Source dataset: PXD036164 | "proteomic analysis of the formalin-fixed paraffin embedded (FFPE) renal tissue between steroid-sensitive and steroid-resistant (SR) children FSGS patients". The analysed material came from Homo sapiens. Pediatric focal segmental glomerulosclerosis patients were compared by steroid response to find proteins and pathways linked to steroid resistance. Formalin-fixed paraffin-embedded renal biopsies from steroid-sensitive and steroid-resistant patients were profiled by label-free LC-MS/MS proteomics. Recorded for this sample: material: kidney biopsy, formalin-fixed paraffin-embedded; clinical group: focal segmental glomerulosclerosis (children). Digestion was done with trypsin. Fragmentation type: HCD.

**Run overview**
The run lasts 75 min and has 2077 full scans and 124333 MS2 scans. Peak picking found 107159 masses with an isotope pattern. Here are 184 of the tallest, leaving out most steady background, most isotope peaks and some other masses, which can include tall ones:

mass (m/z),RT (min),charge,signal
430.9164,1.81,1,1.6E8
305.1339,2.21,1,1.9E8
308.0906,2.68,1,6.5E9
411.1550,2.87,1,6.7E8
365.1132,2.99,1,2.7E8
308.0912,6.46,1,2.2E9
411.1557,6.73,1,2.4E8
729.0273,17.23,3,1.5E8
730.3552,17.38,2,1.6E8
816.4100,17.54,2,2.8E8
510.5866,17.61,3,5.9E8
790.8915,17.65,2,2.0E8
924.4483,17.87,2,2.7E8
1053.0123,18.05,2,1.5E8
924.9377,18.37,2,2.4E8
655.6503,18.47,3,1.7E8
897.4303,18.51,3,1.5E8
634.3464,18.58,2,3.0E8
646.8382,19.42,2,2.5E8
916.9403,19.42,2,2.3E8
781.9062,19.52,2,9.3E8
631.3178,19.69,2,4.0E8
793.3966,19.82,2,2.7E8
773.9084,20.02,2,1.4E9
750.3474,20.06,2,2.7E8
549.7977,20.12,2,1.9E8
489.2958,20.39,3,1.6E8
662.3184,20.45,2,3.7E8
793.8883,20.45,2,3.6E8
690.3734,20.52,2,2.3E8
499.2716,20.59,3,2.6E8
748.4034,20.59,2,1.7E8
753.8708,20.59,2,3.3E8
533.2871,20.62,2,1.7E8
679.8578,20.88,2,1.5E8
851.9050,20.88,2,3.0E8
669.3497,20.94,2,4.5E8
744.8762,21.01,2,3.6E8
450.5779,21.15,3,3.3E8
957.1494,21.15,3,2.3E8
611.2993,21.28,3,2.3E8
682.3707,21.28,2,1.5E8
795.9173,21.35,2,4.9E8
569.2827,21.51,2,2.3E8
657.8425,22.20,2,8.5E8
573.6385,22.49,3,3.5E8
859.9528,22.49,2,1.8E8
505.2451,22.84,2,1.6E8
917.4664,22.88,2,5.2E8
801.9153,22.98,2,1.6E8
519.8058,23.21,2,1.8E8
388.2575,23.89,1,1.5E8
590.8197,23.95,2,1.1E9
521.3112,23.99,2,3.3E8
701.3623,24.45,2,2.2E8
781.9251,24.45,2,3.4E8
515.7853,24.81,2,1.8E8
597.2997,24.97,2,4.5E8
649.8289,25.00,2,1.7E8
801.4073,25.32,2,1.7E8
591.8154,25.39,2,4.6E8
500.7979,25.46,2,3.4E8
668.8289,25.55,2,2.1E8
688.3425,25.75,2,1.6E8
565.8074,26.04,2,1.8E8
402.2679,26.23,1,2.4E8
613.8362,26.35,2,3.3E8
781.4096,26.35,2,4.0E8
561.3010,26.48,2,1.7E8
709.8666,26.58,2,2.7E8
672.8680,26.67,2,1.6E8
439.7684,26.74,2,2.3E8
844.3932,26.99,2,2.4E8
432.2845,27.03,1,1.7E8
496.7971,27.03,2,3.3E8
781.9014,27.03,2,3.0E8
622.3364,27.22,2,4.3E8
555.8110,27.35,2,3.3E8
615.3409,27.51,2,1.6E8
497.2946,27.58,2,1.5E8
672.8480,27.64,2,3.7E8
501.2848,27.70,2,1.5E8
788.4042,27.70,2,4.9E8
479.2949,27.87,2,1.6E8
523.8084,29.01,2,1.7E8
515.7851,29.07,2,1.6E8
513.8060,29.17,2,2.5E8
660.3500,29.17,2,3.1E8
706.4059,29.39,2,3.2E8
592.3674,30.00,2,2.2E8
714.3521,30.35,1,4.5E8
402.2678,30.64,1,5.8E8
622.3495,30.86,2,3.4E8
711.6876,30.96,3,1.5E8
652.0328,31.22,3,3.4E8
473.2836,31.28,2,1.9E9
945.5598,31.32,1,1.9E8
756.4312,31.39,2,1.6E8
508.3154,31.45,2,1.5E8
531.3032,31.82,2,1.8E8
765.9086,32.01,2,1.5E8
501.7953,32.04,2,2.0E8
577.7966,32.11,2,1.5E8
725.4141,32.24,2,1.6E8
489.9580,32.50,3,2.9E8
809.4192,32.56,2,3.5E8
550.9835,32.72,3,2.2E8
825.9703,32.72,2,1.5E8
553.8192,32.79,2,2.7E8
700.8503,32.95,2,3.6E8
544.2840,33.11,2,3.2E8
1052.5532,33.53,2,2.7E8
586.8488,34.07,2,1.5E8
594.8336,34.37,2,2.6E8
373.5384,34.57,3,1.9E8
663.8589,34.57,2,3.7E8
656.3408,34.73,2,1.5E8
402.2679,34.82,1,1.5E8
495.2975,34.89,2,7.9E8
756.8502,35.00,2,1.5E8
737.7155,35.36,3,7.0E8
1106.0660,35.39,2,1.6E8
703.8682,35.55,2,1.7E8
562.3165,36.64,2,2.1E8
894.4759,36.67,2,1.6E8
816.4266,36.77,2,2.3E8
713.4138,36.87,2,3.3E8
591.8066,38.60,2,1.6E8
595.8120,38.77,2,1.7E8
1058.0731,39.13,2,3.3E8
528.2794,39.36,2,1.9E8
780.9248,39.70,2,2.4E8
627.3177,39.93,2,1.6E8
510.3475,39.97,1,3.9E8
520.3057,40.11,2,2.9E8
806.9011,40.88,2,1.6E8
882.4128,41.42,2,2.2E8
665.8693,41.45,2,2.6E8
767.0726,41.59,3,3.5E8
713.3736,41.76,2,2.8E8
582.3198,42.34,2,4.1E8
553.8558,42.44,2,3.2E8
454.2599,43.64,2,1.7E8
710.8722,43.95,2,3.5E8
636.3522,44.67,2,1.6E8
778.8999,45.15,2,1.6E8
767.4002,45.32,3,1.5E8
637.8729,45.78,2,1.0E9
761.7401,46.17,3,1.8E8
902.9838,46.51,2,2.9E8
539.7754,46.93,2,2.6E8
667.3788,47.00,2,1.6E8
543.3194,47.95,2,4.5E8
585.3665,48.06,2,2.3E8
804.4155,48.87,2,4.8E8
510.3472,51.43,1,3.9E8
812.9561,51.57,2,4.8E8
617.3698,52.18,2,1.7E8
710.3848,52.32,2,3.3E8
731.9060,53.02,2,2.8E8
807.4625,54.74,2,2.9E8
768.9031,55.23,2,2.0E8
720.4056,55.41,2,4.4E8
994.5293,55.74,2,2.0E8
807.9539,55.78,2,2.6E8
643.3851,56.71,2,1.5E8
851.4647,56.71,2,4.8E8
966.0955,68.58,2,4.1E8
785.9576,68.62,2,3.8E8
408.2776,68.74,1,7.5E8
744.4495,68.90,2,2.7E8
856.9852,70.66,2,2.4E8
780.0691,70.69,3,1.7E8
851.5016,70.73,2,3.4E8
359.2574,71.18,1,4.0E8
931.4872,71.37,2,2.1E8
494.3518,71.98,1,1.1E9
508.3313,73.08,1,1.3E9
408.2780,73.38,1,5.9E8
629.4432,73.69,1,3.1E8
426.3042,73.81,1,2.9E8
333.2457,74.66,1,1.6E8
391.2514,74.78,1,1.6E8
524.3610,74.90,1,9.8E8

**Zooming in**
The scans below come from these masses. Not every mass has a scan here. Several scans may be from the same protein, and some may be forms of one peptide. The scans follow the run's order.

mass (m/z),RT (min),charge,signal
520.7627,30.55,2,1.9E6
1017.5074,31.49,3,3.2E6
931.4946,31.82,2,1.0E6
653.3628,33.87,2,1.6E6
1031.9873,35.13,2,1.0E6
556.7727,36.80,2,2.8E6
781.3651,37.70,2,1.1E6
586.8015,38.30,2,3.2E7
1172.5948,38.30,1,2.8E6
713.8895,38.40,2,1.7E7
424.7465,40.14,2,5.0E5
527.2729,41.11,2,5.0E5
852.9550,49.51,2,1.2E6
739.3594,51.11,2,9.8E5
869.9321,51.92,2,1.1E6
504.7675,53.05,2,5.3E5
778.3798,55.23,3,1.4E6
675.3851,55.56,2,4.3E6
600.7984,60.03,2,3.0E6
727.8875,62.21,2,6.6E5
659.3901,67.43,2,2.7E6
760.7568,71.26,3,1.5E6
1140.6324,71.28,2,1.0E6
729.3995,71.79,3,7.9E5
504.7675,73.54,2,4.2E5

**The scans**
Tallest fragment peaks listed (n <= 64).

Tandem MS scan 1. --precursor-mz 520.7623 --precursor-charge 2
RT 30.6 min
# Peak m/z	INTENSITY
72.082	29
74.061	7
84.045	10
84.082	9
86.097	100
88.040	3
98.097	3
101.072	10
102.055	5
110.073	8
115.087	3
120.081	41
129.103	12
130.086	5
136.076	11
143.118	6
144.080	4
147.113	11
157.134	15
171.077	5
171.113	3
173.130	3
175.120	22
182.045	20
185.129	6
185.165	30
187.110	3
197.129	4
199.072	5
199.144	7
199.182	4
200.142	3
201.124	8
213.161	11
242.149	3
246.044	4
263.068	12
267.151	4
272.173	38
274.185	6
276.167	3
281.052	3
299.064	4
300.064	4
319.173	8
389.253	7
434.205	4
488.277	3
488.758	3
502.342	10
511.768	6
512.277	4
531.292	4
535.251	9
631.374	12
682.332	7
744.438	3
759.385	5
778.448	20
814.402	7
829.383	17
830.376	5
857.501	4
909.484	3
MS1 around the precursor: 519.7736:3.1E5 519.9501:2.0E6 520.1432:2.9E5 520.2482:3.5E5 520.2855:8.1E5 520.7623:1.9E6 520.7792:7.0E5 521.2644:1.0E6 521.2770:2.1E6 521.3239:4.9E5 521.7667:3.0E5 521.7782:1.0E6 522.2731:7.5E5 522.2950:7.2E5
Peptide call: DM(+15.99)FEILTR
Assignment confidence: 99%
Alternative assignments: none
Assigned peaks:
74.061: imm T
84.045: imm E-H2O
86.097: imm L/I
88.040: a1
102.055: imm E
120.081: imm F
175.120: y1
199.072: b2-CH4SO
263.068: b2
276.167: y2
389.253: y3
488.758: precursor-CH4SO 2+
502.342: y4
631.374: y5
778.448: y6

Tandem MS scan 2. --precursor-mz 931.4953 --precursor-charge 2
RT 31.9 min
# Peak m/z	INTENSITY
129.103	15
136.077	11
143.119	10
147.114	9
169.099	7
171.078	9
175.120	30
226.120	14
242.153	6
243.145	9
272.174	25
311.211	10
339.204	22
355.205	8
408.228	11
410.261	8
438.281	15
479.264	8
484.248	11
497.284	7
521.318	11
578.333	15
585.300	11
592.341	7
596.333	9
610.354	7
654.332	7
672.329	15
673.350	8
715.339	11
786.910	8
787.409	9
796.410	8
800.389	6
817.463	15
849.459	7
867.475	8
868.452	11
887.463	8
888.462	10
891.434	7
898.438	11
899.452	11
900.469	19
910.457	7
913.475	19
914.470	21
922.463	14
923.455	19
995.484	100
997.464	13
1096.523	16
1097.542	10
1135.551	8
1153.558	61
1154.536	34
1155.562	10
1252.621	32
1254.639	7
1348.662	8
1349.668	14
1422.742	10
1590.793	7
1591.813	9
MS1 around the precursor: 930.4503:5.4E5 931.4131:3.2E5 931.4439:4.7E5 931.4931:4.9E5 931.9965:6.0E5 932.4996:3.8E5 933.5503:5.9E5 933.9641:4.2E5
Peptide call: ASLPAGLVGTPPESPSEPR
Assignment confidence: 99%
Alternative assignments: none
Assigned peaks:
169.099: internal PA
175.120: y1
226.120: internal PAG
242.153: internal AGL
272.174: y2
339.204: internal LPAG
479.264: b6-H2O
585.300: y5
592.341: b7-H2O
610.354: b7
654.332: y6-H2O
672.329: y6
786.910: y16-H2O 2+
787.409: y16-NH3 2+
887.463: y18-NH3 2+
898.438: y8
922.463: precursor-H2O 2+
995.484: y9
1096.523: y10
1135.551: y11-H2O
1153.558: y11
1252.621: y12
1348.662: y13-NH3
1422.742: y14
1590.793: b17

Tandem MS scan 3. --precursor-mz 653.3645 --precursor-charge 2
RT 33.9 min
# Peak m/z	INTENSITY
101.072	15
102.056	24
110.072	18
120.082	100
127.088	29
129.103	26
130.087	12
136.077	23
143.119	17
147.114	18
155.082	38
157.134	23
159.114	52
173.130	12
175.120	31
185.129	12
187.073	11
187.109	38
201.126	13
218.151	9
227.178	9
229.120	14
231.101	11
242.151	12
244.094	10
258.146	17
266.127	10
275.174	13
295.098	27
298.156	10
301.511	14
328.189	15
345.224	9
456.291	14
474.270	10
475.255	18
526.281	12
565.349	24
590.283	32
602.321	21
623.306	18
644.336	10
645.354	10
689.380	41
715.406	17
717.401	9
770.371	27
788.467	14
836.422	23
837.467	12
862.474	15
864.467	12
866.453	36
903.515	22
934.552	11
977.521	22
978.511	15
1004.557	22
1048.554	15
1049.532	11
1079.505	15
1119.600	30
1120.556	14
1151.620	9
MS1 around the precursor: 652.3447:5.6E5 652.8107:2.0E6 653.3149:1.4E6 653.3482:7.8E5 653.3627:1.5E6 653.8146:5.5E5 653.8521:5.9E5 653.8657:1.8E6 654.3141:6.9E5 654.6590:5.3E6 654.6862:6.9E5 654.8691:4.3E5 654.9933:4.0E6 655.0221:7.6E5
Peptide call: no peptide assigned

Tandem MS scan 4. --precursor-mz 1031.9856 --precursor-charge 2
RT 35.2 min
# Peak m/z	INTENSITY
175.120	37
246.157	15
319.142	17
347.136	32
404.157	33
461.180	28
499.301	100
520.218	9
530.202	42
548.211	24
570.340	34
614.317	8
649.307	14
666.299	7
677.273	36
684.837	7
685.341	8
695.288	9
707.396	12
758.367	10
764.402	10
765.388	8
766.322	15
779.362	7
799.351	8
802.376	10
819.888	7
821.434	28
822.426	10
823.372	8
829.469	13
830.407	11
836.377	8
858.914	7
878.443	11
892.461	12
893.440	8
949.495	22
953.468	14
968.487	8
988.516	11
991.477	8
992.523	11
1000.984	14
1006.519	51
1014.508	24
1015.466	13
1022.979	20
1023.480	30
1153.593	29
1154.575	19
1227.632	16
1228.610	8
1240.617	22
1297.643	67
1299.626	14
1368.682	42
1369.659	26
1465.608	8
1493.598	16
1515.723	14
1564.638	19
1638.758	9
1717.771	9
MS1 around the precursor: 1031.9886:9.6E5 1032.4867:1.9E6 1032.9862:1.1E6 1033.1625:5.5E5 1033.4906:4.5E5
Peptide call: (+27.99)-GNFGGSFAGSFGGAGGHAPGVAR
Assignment confidence: 90%
Alternative assignments: none
Assigned peaks:
175.120: y1
246.157: y2
319.142: a3
347.136: b3
404.157: b4
461.180: b5
499.301: y5
520.218: a6
530.202: b6-H2O
548.211: b6
570.340: y6
677.273: b7-H2O
684.837: y16 2+
685.341: y16 2+ M+1
695.288: b7
707.396: y7
758.367: y17 2+
764.402: y8
766.322: b8
821.434: y9
830.407: y19 2+
858.914: y20 2+
892.461: y10
949.495: y11
1006.519: y12
1022.979: precursor-H2O 2+
1023.480: precursor-NH3 2+
1153.593: y13
1240.617: y14
1297.643: y15
1368.682: y16
1493.598: b17
1515.723: y17
1564.638: b18

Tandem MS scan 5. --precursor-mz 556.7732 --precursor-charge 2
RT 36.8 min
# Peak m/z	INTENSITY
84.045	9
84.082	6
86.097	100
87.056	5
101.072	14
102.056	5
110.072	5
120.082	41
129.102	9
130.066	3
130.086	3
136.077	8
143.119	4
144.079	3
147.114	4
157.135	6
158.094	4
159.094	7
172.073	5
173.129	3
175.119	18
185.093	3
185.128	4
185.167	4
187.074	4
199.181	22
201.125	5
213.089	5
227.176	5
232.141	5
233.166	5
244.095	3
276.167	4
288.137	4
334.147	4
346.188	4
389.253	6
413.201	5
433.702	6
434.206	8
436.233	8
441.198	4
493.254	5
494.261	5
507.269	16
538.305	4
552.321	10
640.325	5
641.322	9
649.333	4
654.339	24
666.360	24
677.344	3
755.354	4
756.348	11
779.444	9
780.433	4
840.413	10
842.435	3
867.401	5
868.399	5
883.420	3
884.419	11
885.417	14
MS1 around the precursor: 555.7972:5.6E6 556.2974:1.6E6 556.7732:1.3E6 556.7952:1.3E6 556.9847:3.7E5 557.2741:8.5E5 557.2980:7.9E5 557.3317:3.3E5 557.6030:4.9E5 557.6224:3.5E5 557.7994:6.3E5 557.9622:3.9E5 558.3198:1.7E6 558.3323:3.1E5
Peptide call: (+57.02)-GGTWFAGFGR
Assignment confidence: 70%
Alternative assignments: none
Assigned peaks:
87.056: a1
120.082: imm F
144.079: a2
158.094: y1-NH3
159.094: imm W
172.073: b2
175.119: y1
232.141: y2
436.233: y4
507.269: y5
654.339: y6
840.413: y7

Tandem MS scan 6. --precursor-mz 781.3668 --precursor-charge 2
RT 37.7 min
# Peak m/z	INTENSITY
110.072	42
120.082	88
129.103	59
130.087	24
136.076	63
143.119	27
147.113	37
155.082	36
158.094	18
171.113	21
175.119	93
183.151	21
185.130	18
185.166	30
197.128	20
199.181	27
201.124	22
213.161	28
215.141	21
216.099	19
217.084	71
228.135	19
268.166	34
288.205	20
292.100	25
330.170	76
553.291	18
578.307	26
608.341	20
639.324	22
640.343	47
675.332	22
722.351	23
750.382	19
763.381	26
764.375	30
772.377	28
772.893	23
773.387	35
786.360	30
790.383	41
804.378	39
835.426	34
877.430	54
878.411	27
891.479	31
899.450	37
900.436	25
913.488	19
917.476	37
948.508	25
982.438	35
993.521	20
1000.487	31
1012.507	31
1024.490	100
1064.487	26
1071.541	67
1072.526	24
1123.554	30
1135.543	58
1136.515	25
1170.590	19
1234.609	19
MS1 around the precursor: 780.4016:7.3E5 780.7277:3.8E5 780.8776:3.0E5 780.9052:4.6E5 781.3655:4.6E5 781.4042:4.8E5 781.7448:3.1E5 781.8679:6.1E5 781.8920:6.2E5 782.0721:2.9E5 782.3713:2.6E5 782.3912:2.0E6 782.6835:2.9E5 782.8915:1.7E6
Peptide call: GSM(+15.99)FVFSPDQFQR
Assignment confidence: 99%
Alternative assignments: none
Assigned peaks:
120.082: imm F
158.094: y1-NH3
175.119: y1
292.100: b3
578.307: y4
675.332: y5-H2O
772.377: y6-H2O
790.383: y6
877.430: y7
1024.490: y8
1123.554: y9

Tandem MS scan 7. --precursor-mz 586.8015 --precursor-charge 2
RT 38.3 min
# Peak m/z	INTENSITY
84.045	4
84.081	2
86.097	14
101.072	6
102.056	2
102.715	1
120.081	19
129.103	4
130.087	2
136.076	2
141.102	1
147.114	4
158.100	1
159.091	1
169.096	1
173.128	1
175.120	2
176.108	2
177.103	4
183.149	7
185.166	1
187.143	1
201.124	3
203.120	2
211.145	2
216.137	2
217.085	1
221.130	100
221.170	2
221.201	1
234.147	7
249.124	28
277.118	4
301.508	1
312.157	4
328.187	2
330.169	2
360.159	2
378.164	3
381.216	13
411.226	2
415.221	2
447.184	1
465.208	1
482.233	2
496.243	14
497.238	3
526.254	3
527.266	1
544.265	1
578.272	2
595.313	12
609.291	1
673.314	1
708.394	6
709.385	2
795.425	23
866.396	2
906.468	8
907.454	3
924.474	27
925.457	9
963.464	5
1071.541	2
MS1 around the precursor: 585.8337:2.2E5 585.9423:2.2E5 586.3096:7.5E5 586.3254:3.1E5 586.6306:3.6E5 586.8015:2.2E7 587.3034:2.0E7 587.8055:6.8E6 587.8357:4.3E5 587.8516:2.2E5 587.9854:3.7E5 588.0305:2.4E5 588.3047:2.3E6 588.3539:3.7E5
Peptide call: TFESLVDFSK
Assignment confidence: 99%
Alternative assignments: none
Assigned peaks:
84.045: imm E-H2O
84.081: imm K-NH3
86.097: imm L/I
102.056: imm E
120.081: imm F
129.103: y1-H2O
130.087: y1-NH3
147.114: y1
173.128: internal SL-CO
201.124: internal SL
216.137: y2-H2O
217.085: internal ES
221.130: a2
234.147: y2
249.124: b2
277.118: internal FE
312.157: internal ESL-H2O
328.187: internal LVD
330.169: internal ESL
360.159: b3-H2O
378.164: b3
381.216: y3
415.221: internal SLVD
447.184: b4-H2O
496.243: y4
527.266: y9-H2O 2+
595.313: y5
708.394: y6
795.425: y7
906.468: y8-H2O
907.454: y8-NH3
924.474: y8
1071.541: y9

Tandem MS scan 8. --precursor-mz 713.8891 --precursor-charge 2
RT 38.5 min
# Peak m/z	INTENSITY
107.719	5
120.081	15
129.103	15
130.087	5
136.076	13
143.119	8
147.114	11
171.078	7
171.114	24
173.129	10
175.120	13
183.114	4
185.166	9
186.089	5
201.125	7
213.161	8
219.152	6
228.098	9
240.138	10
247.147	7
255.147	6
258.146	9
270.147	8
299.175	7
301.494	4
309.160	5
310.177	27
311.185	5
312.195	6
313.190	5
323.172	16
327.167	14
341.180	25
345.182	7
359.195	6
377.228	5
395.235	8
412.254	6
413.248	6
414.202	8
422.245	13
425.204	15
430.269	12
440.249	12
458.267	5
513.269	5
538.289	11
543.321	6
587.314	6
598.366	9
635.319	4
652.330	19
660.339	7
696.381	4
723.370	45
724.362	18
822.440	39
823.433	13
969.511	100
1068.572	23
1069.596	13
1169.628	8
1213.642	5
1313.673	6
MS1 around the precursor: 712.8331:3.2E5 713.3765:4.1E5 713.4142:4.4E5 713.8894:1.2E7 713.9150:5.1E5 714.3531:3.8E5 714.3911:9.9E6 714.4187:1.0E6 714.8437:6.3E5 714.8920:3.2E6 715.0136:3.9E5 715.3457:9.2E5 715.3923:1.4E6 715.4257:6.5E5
Peptide call: LGSTVFVANLDYK
Assignment confidence: 99%
Alternative assignments: none
Assigned peaks:
120.081: imm F
129.103: y1-H2O
130.087: y1-NH3
136.076: imm Y
143.119: a2
147.114: y1
171.114: b2
173.129: internal TV-CO
183.114: internal TV-H2O
186.089: internal AN
201.125: internal TV
219.152: internal VF-CO
240.138: b3-H2O
247.147: internal VF
258.146: b3
299.175: internal ANL
310.177: y2
341.180: b4-H2O
359.195: b4
414.202: internal ANLD
425.204: y3
430.269: a5
440.249: b5-H2O
458.267: b5
538.289: y4
587.314: b6-H2O
652.330: y5
723.370: y6
822.440: y7
969.511: y8
1068.572: y9
1169.628: y10
1313.673: y12

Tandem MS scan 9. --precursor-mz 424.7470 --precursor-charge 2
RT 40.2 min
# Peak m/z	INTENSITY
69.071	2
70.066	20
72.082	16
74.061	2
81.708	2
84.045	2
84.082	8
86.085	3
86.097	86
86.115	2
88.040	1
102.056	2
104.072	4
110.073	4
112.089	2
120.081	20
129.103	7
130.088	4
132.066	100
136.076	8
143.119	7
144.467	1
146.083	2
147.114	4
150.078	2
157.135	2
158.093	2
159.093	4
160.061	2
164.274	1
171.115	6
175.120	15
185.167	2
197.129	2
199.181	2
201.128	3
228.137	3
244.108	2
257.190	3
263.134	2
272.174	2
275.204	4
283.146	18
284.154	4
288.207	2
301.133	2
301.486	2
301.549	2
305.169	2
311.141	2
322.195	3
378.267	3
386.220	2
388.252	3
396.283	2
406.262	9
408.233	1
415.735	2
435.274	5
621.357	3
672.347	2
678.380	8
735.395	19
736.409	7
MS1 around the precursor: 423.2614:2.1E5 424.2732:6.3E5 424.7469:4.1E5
Peptide call: LGGWLFR
Assignment confidence: 98%
Alternative assignments: none
Assigned peaks:
86.097: imm L/I
112.089: imm R-NH3
120.081: imm F
143.119: a2
158.093: y1-NH3
159.093: imm W
171.115: b2
175.120: y1
228.137: b3
301.133: internal GGW
305.169: y2-NH3
322.195: y2
415.735: precursor-H2O 2+
435.274: y3
621.357: y4
678.380: y5
735.395: y6

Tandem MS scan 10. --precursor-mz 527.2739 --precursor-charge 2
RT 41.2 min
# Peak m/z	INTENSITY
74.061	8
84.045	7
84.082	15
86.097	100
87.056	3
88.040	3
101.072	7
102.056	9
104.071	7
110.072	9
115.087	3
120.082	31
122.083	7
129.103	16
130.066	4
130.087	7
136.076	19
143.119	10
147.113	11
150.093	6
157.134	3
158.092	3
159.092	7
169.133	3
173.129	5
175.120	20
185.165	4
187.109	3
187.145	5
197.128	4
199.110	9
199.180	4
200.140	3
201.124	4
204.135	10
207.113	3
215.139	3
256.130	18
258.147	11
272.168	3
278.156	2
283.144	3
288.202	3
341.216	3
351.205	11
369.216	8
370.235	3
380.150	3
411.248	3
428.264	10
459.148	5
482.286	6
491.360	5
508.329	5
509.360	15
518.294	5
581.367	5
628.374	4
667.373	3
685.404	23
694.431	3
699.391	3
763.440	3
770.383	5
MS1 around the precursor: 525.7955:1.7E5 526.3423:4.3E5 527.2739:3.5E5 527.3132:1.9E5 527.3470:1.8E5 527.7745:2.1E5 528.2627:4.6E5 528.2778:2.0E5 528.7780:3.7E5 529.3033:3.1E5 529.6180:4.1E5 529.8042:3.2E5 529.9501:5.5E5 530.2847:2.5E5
Peptide call: unassigned

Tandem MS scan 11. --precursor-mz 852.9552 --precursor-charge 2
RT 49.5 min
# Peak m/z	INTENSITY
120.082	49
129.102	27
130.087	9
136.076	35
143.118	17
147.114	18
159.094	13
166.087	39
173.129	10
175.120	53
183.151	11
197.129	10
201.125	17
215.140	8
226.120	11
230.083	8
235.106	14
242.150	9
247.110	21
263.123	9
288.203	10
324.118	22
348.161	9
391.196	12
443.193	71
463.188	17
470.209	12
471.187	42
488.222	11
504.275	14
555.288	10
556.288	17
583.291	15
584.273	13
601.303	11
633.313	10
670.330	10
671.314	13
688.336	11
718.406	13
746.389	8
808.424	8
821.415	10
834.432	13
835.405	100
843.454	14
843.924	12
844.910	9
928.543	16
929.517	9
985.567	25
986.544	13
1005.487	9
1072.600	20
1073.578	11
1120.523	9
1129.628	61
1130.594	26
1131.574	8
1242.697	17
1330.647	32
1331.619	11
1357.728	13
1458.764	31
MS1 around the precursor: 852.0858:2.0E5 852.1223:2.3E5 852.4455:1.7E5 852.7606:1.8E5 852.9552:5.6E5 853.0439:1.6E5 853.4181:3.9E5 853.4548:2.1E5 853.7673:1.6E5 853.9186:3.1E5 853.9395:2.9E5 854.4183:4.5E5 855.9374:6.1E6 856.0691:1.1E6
Peptide call: VM(+15.99)TDLGSGPITLLTDR
Assignment confidence: 99%
Alternative assignments: none
Assigned peaks:
175.120: y1
247.110: b2
348.161: b3
391.196: y3
463.188: b4
504.275: y4
718.406: y6
843.924: precursor-H2O 2+
928.543: y8
985.567: y9
1072.600: y10
1129.628: y11
1242.697: y12
1357.728: y13
1458.764: y14

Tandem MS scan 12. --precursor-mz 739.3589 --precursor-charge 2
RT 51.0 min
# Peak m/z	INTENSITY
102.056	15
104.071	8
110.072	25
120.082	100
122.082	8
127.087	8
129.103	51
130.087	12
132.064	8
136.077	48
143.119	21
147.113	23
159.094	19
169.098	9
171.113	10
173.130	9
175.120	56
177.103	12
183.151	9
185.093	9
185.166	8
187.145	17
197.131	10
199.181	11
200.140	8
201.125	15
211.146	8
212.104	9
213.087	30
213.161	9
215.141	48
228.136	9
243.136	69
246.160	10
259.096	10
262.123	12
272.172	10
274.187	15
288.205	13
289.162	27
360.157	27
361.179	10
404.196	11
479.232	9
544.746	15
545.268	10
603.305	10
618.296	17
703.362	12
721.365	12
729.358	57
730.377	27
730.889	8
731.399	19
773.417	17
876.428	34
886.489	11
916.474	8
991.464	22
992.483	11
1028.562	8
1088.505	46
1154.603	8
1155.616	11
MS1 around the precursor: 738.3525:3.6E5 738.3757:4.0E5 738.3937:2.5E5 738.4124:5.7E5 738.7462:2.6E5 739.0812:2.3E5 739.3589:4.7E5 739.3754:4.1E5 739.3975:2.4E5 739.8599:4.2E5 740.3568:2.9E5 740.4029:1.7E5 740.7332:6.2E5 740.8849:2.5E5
Peptide call: LEFPDFPIDDNR
Assignment confidence: 99%
Alternative assignments: none
Assigned peaks:
102.056: imm E
120.082: imm F
175.120: y1
183.151: internal PI-CO
185.093: internal PD-CO
211.146: internal PI
213.087: internal PD
215.141: a2
243.136: b2
289.162: y2
360.157: internal FPD
404.196: y3
544.746: y9 2+
618.296: y10 2+
729.358: y6
876.428: y7
991.464: y8
1088.505: y9

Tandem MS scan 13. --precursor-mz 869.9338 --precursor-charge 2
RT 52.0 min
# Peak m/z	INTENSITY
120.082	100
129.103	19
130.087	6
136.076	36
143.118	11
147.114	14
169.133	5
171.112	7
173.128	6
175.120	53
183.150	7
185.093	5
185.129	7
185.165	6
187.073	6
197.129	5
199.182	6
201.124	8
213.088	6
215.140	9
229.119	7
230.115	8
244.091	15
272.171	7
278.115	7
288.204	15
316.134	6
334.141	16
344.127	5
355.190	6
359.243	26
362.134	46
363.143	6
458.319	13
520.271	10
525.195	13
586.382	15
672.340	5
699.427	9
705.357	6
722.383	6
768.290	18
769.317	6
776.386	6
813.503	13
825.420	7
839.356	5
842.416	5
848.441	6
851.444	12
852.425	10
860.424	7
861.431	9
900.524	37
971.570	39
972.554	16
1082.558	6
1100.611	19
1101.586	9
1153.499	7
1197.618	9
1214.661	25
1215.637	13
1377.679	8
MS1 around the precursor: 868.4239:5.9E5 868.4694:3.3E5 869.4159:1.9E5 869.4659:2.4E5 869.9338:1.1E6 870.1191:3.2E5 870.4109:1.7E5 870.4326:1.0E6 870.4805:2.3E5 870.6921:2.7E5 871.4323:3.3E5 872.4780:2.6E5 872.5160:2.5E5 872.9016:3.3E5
Peptide call: (+27.99)-GEFYNEASNLQVAIR
Assignment confidence: 55%
Alternative assignments: none
Assigned peaks:
120.082: imm F
136.076: imm Y
143.118: internal VA-CO
171.112: internal VA
175.120: y1
185.129: internal AI
187.073: a2
278.115: internal YN
288.204: y2
334.141: a3
344.127: b3-H2O
359.243: y3
362.134: b3
458.319: y4
525.195: b4
768.290: b6
813.503: y7
861.431: precursor-NH3 2+
900.524: y8
971.570: y9
1100.611: y10
1153.499: b10
1197.618: y11-NH3
1214.661: y11

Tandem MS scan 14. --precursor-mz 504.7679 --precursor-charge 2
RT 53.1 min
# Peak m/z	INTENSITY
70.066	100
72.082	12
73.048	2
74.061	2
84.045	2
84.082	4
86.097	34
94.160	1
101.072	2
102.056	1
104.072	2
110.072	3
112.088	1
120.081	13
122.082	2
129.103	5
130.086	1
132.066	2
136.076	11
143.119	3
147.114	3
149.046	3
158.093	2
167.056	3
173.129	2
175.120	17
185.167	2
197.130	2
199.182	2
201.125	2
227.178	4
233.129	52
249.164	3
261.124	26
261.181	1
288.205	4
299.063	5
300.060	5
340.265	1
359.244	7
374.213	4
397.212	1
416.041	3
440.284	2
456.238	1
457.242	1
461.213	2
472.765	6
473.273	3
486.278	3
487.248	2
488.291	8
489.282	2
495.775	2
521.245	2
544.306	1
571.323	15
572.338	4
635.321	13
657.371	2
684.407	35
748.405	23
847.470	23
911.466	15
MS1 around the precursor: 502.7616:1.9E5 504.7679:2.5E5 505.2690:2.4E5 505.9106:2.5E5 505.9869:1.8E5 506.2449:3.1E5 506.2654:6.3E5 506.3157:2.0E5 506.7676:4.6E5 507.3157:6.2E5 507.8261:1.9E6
Peptide call: PYLM(+15.99)EAIR
Assignment confidence: 99%
Alternative assignments: none
Assigned peaks:
70.066: imm P
84.045: imm E-H2O
86.097: imm L/I
102.056: imm E
112.088: imm R-NH3
136.076: imm Y
158.093: y1-NH3
175.120: y1
233.129: a2
261.124: b2
288.205: y2
359.244: y3
374.213: b3
456.238: y7 2+
472.765: precursor-CH4SO 2+
488.291: y4
521.245: b4
571.323: y5-CH4SO
635.321: y5
684.407: y6-CH4SO
748.405: y6
847.470: y7-CH4SO
911.466: y7

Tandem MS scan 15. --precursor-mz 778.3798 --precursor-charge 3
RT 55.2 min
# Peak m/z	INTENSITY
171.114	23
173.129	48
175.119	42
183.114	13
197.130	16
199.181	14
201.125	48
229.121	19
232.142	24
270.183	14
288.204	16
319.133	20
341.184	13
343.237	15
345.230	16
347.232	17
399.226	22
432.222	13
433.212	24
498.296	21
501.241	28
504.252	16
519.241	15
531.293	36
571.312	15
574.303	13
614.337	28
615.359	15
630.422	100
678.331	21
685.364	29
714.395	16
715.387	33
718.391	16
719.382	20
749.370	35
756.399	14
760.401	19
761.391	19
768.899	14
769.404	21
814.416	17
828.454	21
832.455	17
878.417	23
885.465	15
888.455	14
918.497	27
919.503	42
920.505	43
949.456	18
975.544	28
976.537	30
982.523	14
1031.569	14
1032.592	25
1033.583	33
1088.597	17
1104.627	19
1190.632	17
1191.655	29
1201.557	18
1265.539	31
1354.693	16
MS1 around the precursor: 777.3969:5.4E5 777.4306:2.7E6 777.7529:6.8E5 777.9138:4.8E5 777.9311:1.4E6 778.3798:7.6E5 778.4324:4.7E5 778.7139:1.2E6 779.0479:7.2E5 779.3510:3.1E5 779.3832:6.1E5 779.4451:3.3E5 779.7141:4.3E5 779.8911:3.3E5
Peptide call: GIVEVVWEGVGGSDAEAM(+15.99)GEIGR
Assignment confidence: 99%
Alternative assignments: none
Assigned peaks:
171.114: b2
175.119: y1
229.121: y4-NH3 2+
232.142: y2
270.183: b3
345.230: y3
399.226: b4
498.296: b5
531.293: y5
678.331: y6
685.364: y7-CH4SO
749.370: y7
814.416: y8-CH4SO
878.417: y8
949.456: y9
1201.557: y13-CH4SO
1265.539: y13

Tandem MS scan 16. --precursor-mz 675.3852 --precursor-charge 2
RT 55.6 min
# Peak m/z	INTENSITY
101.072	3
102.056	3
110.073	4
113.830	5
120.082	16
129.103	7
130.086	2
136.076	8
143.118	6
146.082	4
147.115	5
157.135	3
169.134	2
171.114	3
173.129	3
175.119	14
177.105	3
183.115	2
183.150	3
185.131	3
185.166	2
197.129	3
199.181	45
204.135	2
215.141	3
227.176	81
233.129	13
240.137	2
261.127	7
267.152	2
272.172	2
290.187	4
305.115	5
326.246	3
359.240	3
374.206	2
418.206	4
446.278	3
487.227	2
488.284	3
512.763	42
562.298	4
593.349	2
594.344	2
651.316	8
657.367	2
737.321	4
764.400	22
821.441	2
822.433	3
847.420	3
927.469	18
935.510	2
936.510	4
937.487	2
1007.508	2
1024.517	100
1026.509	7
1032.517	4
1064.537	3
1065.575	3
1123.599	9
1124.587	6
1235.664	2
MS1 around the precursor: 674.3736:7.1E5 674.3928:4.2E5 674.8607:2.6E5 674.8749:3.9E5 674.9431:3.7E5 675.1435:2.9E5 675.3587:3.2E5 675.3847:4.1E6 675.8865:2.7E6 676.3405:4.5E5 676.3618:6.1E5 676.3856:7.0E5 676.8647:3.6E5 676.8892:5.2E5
Relative to scan 14, this peptide measures about 341.23 Da heavier. Recurring here: that scan's y1, y3 and y4.
Peptide call: LLVPYLM(+31.99)EAIR
Assignment confidence: 90%
Alternative assignments: none
Assigned peaks:
102.056: imm E
136.076: imm Y
157.135: internal AI-CO
169.134: internal VP-CO
175.119: y1
185.131: internal AI
197.129: internal VP
199.181: a2
227.176: b2
326.246: b3
359.240: y3
488.284: y4
512.763: y8 2+
562.298: y9 2+
651.316: y5
737.321: internal PYLM(+31.99)EA
764.400: y6
927.469: y7
1024.517: y8

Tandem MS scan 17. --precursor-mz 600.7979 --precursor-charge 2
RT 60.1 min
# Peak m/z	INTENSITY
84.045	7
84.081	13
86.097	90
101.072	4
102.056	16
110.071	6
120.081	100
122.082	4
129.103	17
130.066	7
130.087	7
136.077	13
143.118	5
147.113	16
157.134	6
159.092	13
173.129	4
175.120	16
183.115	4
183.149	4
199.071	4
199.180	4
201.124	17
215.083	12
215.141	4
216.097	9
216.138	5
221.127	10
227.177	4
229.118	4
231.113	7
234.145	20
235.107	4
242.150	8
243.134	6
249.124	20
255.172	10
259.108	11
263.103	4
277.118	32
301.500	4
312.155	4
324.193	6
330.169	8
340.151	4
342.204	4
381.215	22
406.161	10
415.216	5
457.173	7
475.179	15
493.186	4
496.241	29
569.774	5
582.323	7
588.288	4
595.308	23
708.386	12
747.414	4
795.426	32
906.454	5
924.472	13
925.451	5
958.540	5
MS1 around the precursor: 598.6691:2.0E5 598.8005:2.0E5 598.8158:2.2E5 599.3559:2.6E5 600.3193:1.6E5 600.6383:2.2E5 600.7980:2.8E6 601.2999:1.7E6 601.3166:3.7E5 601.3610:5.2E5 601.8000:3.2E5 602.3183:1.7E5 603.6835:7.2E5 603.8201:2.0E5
Against scan 7, this peptide measures about 27.99 Da heavier. Shared peaks include scan 7's y1, y2, y3, y4, y5, y6, y7 and y8. Moved by the same mass: that scan's b2 to 277.118, b3 to 406.161.
Peptide call: (+27.99)-TFESLVDFSK
Assignment confidence: 80%
Alternative assignments: none
Assigned peaks:
84.045: imm E-H2O
84.081: imm K-NH3
86.097: imm L/I
102.056: a1
120.081: imm F
129.103: y1-H2O
130.087: y1-NH3
147.113: y1
173.129: internal SL-CO
183.115: internal SL-H2O
201.124: internal SL
216.138: y2-H2O
234.145: y2
235.107: internal FS
249.124: a2
259.108: b2-H2O
263.103: internal DF
277.118: b2
312.155: internal ESL-H2O
330.169: internal ESL
381.215: y3
406.161: b3
415.216: internal SLVD
475.179: b4-H2O
496.241: y4
595.308: y5
708.386: y6
795.426: y7
906.454: y8-H2O
924.472: y8

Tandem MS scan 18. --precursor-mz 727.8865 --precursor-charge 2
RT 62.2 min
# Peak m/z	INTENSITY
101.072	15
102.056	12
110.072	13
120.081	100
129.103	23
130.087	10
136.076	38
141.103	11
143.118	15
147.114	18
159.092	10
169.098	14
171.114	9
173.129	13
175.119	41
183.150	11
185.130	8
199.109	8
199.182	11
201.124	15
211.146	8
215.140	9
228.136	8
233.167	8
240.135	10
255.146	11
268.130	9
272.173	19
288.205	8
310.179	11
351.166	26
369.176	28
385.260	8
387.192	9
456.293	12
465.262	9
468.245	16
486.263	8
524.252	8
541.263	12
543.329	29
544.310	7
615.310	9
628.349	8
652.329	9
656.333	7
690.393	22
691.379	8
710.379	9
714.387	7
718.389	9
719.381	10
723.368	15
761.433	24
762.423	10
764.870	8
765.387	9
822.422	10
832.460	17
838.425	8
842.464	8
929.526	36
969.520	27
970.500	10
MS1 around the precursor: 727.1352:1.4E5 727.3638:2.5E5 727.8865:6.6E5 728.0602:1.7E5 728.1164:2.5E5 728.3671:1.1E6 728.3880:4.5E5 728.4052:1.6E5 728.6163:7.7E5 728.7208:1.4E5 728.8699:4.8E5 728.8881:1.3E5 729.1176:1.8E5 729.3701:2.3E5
Compared with scan 8, this peptide measures about 27.99 Da heavier. Recurring here: scan 8's y1, y2, y5, y6, y7 and y8. Moved by the same mass: that scan's b2 to 199.109, b4 to 387.192, b5 to 486.263.
Peptide call: (+27.99)-LGSTVFVANLDYK
Assignment confidence: 80%
Alternative assignments: none
Assigned peaks:
120.081: imm F
129.103: y1-H2O
130.087: y1-NH3
136.076: imm Y
147.114: y1
171.114: a2
199.109: b2
268.130: b3-H2O
310.179: y2
369.176: b4-H2O
387.192: b4
468.245: b5-H2O
486.263: b5
615.310: b6-H2O
652.329: y5
714.387: b7-H2O
719.381: precursor-NH3 2+
723.368: y6
822.422: y7
969.520: y8

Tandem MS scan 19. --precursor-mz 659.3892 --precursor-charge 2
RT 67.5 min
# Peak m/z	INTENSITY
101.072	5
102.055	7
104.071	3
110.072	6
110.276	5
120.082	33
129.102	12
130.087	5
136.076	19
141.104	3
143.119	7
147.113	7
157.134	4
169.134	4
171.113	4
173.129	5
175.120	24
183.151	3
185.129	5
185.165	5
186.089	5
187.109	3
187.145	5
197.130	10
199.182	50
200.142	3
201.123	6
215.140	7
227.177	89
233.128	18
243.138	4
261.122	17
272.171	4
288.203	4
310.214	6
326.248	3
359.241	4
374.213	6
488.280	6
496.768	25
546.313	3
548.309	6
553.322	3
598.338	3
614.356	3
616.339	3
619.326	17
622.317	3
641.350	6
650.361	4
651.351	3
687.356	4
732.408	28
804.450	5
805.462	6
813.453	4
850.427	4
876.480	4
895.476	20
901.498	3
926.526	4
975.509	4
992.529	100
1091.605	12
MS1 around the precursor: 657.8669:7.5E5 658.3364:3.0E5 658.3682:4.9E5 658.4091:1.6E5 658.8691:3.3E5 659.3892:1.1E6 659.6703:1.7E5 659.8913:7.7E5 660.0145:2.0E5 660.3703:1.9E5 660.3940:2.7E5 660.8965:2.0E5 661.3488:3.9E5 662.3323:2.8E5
Relative to scan 16, the neutral mass is about 31.99 Da lighter. Recurring here: scan 16's b2, b3, y1, y3 and y4. Shifted by that mass, divided by the ion's charge: that scan's y5 to 619.326, y6 to 732.408, y7 to 895.476, y8 to 992.529, y8 2+ to 496.768.
Peptide call: LLVPYLMEAIR
Assignment confidence: 99%
Alternative assignments: none
Assigned peaks:
102.055: imm E
136.076: imm Y
157.134: internal AI-CO
169.134: internal VP-CO
175.120: y1
185.129: internal AI
197.130: internal VP
199.182: a2
227.177: b2
233.128: internal PY-CO
261.122: internal PY
288.203: y2
310.214: internal LVP
326.248: b3
359.241: y3
488.280: y4
496.768: y8 2+
619.326: y5
732.408: y6
895.476: y7
975.509: y8-NH3
992.529: y8
1091.605: y9

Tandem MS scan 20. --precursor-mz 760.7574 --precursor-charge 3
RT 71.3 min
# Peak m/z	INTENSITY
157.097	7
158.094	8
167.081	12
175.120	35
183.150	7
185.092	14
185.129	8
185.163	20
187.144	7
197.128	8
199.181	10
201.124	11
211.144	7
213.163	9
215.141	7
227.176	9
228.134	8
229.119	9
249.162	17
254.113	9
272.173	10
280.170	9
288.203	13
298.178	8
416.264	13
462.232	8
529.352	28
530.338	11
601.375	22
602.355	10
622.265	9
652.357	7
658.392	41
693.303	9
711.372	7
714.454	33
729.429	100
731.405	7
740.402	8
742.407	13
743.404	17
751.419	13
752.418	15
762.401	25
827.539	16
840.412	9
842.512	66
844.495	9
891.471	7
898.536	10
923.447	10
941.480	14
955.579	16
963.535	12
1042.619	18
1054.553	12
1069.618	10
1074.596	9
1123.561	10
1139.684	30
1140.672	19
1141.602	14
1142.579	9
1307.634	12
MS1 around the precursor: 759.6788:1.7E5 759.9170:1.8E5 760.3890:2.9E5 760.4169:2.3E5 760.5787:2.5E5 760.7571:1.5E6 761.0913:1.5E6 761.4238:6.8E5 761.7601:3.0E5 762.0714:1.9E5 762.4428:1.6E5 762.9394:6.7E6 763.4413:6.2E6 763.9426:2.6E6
Peptide call: YIGVM(+15.99)M(+15.99)LTLSPSILAELQLR
Assignment confidence: 99%
Alternative assignments: none
Assigned peaks:
157.097: internal GV
158.094: y1-NH3
167.081: internal SP-H2O
175.120: y1
185.092: internal SP
185.129: internal LA
187.144: internal LT-CO
197.128: internal LT-H2O
199.181: internal IL-CO
201.124: internal LS
215.141: internal LT
227.176: internal IL
249.162: a2
288.203: y2
298.178: internal LSP
416.264: y3
529.352: y4
658.392: y5
729.429: y6
840.412: b7
842.512: y7
923.447: b8-H2O
1042.619: y9
1123.561: b10-H2O
1139.684: y10
1307.634: b12-H2O

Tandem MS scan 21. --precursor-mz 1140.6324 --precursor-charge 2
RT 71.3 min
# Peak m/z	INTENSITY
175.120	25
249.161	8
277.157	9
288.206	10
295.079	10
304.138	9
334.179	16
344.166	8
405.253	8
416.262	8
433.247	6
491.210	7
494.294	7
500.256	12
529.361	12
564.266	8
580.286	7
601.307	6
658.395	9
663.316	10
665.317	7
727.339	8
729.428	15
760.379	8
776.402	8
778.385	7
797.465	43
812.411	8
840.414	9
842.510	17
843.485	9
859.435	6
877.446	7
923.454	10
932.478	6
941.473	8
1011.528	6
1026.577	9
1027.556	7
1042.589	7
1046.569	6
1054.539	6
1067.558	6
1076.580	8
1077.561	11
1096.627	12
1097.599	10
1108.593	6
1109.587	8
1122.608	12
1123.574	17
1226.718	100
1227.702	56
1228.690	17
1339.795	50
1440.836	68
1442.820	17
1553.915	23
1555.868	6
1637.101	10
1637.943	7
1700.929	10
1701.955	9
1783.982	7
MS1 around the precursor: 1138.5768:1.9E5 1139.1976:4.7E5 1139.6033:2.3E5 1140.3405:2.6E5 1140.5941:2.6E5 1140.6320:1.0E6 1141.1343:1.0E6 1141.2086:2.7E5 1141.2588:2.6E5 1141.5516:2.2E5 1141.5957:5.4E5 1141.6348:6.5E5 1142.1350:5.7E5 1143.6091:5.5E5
The same neutral mass as scan 20, at another charge and at about the same time. The peaks in common include that scan's b7, y1, y2, y3, y5, y6 and y7.
Peptide call: YIGVM(+15.99)M(+15.99)LTLSPSILAELQLR
Assignment confidence: 99%
Alternative assignments: none
Assigned peaks:
175.120: y1
249.161: a2
277.157: b2
288.206: y2
295.079: internal M(+15.99)M(+15.99)
334.179: b3
405.253: a4
416.262: y3
433.247: b4
580.286: b5
658.395: y5
663.316: b6-CH4SO
729.428: y6
776.402: b7-CH4SO
812.411: a7
840.414: b7
842.510: y7
923.454: b8-H2O
1054.539: b9
1123.574: b10-H2O
1226.718: y11
1339.795: y12
1440.836: y13
1553.915: y14
1700.929: y15

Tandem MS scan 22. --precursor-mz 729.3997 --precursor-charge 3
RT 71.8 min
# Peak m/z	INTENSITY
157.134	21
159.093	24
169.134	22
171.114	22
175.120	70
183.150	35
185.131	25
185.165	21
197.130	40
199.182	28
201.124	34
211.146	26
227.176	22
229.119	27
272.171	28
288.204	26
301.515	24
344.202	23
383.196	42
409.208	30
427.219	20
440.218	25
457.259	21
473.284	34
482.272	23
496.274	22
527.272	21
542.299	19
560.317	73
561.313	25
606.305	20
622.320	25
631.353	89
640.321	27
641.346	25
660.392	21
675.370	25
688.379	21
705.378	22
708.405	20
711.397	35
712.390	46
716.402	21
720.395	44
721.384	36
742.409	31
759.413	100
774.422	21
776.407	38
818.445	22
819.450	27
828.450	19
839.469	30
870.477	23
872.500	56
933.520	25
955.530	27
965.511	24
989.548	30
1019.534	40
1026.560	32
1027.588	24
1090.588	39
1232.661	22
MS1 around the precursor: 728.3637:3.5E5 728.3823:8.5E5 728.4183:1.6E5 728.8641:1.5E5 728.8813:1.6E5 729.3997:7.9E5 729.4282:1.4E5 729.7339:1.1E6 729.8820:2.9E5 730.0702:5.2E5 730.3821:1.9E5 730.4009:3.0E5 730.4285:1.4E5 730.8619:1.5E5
Peptide call: GSPLGDIPVFIAM(+15.99)IQASGVAAR
Assignment confidence: 90%
Alternative assignments: none
Assigned peaks:
175.120: y1
383.196: internal PLGD
473.284: y5
542.299: y6-H2O
560.317: y6
622.320: b7-H2O
631.353: y7
716.402: y14-H2O 2+
759.413: y8
818.445: b9-H2O
872.500: y9
955.530: y10-CH4SO
965.511: b10-H2O
1019.534: y10

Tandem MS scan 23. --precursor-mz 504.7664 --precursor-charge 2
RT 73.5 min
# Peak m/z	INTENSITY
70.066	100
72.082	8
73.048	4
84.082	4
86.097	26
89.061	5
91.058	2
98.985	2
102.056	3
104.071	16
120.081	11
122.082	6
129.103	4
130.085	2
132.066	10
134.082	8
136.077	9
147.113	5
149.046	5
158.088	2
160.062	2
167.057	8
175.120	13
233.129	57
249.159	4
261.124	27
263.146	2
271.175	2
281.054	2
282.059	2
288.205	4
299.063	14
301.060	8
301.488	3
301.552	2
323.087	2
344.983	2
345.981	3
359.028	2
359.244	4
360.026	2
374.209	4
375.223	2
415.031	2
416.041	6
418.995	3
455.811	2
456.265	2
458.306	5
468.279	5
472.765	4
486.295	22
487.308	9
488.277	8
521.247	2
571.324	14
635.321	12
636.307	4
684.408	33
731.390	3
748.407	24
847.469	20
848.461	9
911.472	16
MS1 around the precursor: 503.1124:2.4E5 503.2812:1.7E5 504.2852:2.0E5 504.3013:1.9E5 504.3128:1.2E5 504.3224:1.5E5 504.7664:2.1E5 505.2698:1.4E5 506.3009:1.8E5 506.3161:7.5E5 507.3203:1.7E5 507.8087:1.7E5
The same precursor as scan 14, but 20 min later. Shared peaks include scan 14's b3, b4, y1, y2, y3, y5, y6 and y7.
Peptide call: PYLM(+15.99)EAIR
Assignment confidence: 99%
Alternative assignments: none
Assigned peaks:
70.066: imm P
86.097: imm L/I
102.056: imm E
136.077: imm Y
175.120: y1
233.129: a2
261.124: b2
271.175: y2-NH3
288.205: y2
359.244: y3
374.209: b3
472.765: precursor-CH4SO 2+
488.277: y4
521.247: b4
571.324: y5-CH4SO
635.321: y5
684.408: y6-CH4SO
731.390: y6-NH3
748.407: y6
847.469: y7-CH4SO
911.472: y7

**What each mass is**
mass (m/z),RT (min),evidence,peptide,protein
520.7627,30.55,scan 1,DM(+15.99)FEILTR,MTM1
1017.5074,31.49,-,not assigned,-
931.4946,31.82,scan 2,ASLPAGLVGTPPESPSEPR,PALM3
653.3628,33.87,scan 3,not assigned,-
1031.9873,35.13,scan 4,(+27.99)-GNFGGSFAGSFGGAGGHAPGVAR,HNRNPM
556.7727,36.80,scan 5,(+57.02)-GGTWFAGFGR (uncertain),"NDUFV1, if the peptide is right"
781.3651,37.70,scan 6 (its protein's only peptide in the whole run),GSM(+15.99)FVFSPDQFQR,METTL9 (rests on one peptide)
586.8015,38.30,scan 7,TFESLVDFSK,HADH
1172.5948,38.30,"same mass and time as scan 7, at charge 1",TFESLVDFSK,HADH
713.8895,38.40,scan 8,LGSTVFVANLDYK,HNRNPM
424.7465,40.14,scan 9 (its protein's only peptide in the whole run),LGGWLFR,HSD3B7 (rests on one peptide)
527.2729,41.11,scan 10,not assigned,-
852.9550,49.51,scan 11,VM(+15.99)TDLGSGPITLLTDR,LAMA1
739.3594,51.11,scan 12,LEFPDFPIDDNR,LAMA1
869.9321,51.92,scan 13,(+27.99)-GEFYNEASNLQVAIR (uncertain),"NDUFV1, if the peptide is right"
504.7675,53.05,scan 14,PYLM(+15.99)EAIR,HADH
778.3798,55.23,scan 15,GIVEVVWEGVGGSDAEAM(+15.99)GEIGR,PALM3
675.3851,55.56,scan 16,LLVPYLM(+31.99)EAIR,HADH
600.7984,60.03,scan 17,(+27.99)-TFESLVDFSK (uncertain),"HADH, if the peptide is right"
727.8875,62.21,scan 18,(+27.99)-LGSTVFVANLDYK (uncertain),"HNRNPM, if the peptide is right"
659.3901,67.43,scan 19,LLVPYLMEAIR,HADH
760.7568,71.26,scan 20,YIGVM(+15.99)M(+15.99)LTLSPSILAELQLR,HTRA2
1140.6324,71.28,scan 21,YIGVM(+15.99)M(+15.99)LTLSPSILAELQLR,HTRA2
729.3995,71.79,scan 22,GSPLGDIPVFIAM(+15.99)IQASGVAAR,PATJ
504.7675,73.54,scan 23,PYLM(+15.99)EAIR,HADH

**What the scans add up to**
- Scans 2 and 15: 2 peptides of Paralemmin-3 (PALM3, A6NDB9). These scans cover residues 142-160 and 272-294 of its 673 residues.
- Scans 4 and 8: 2 peptides of Heterogeneous nuclear ribonucleoprotein M (HNRNPM, P52272). These scans cover residues 202-214 and 628-650 of its 730 residues. Scan 18 may belong here too.
- Scans 7, 14, 16, 19 and 23: 3 peptides of Hydroxyacyl-coenzyme A dehydrogenase, mitochondrial (HADH, Q16836). These scans cover residues 193-202 and 222-232 of its 314 residues. Scan 17 may belong here too.
- Scans 11 and 12: 2 peptides of Laminin subunit alpha-1 (LAMA1, P25391). These scans cover residues 2189-2200 and 2365-2380 of its 3075 residues.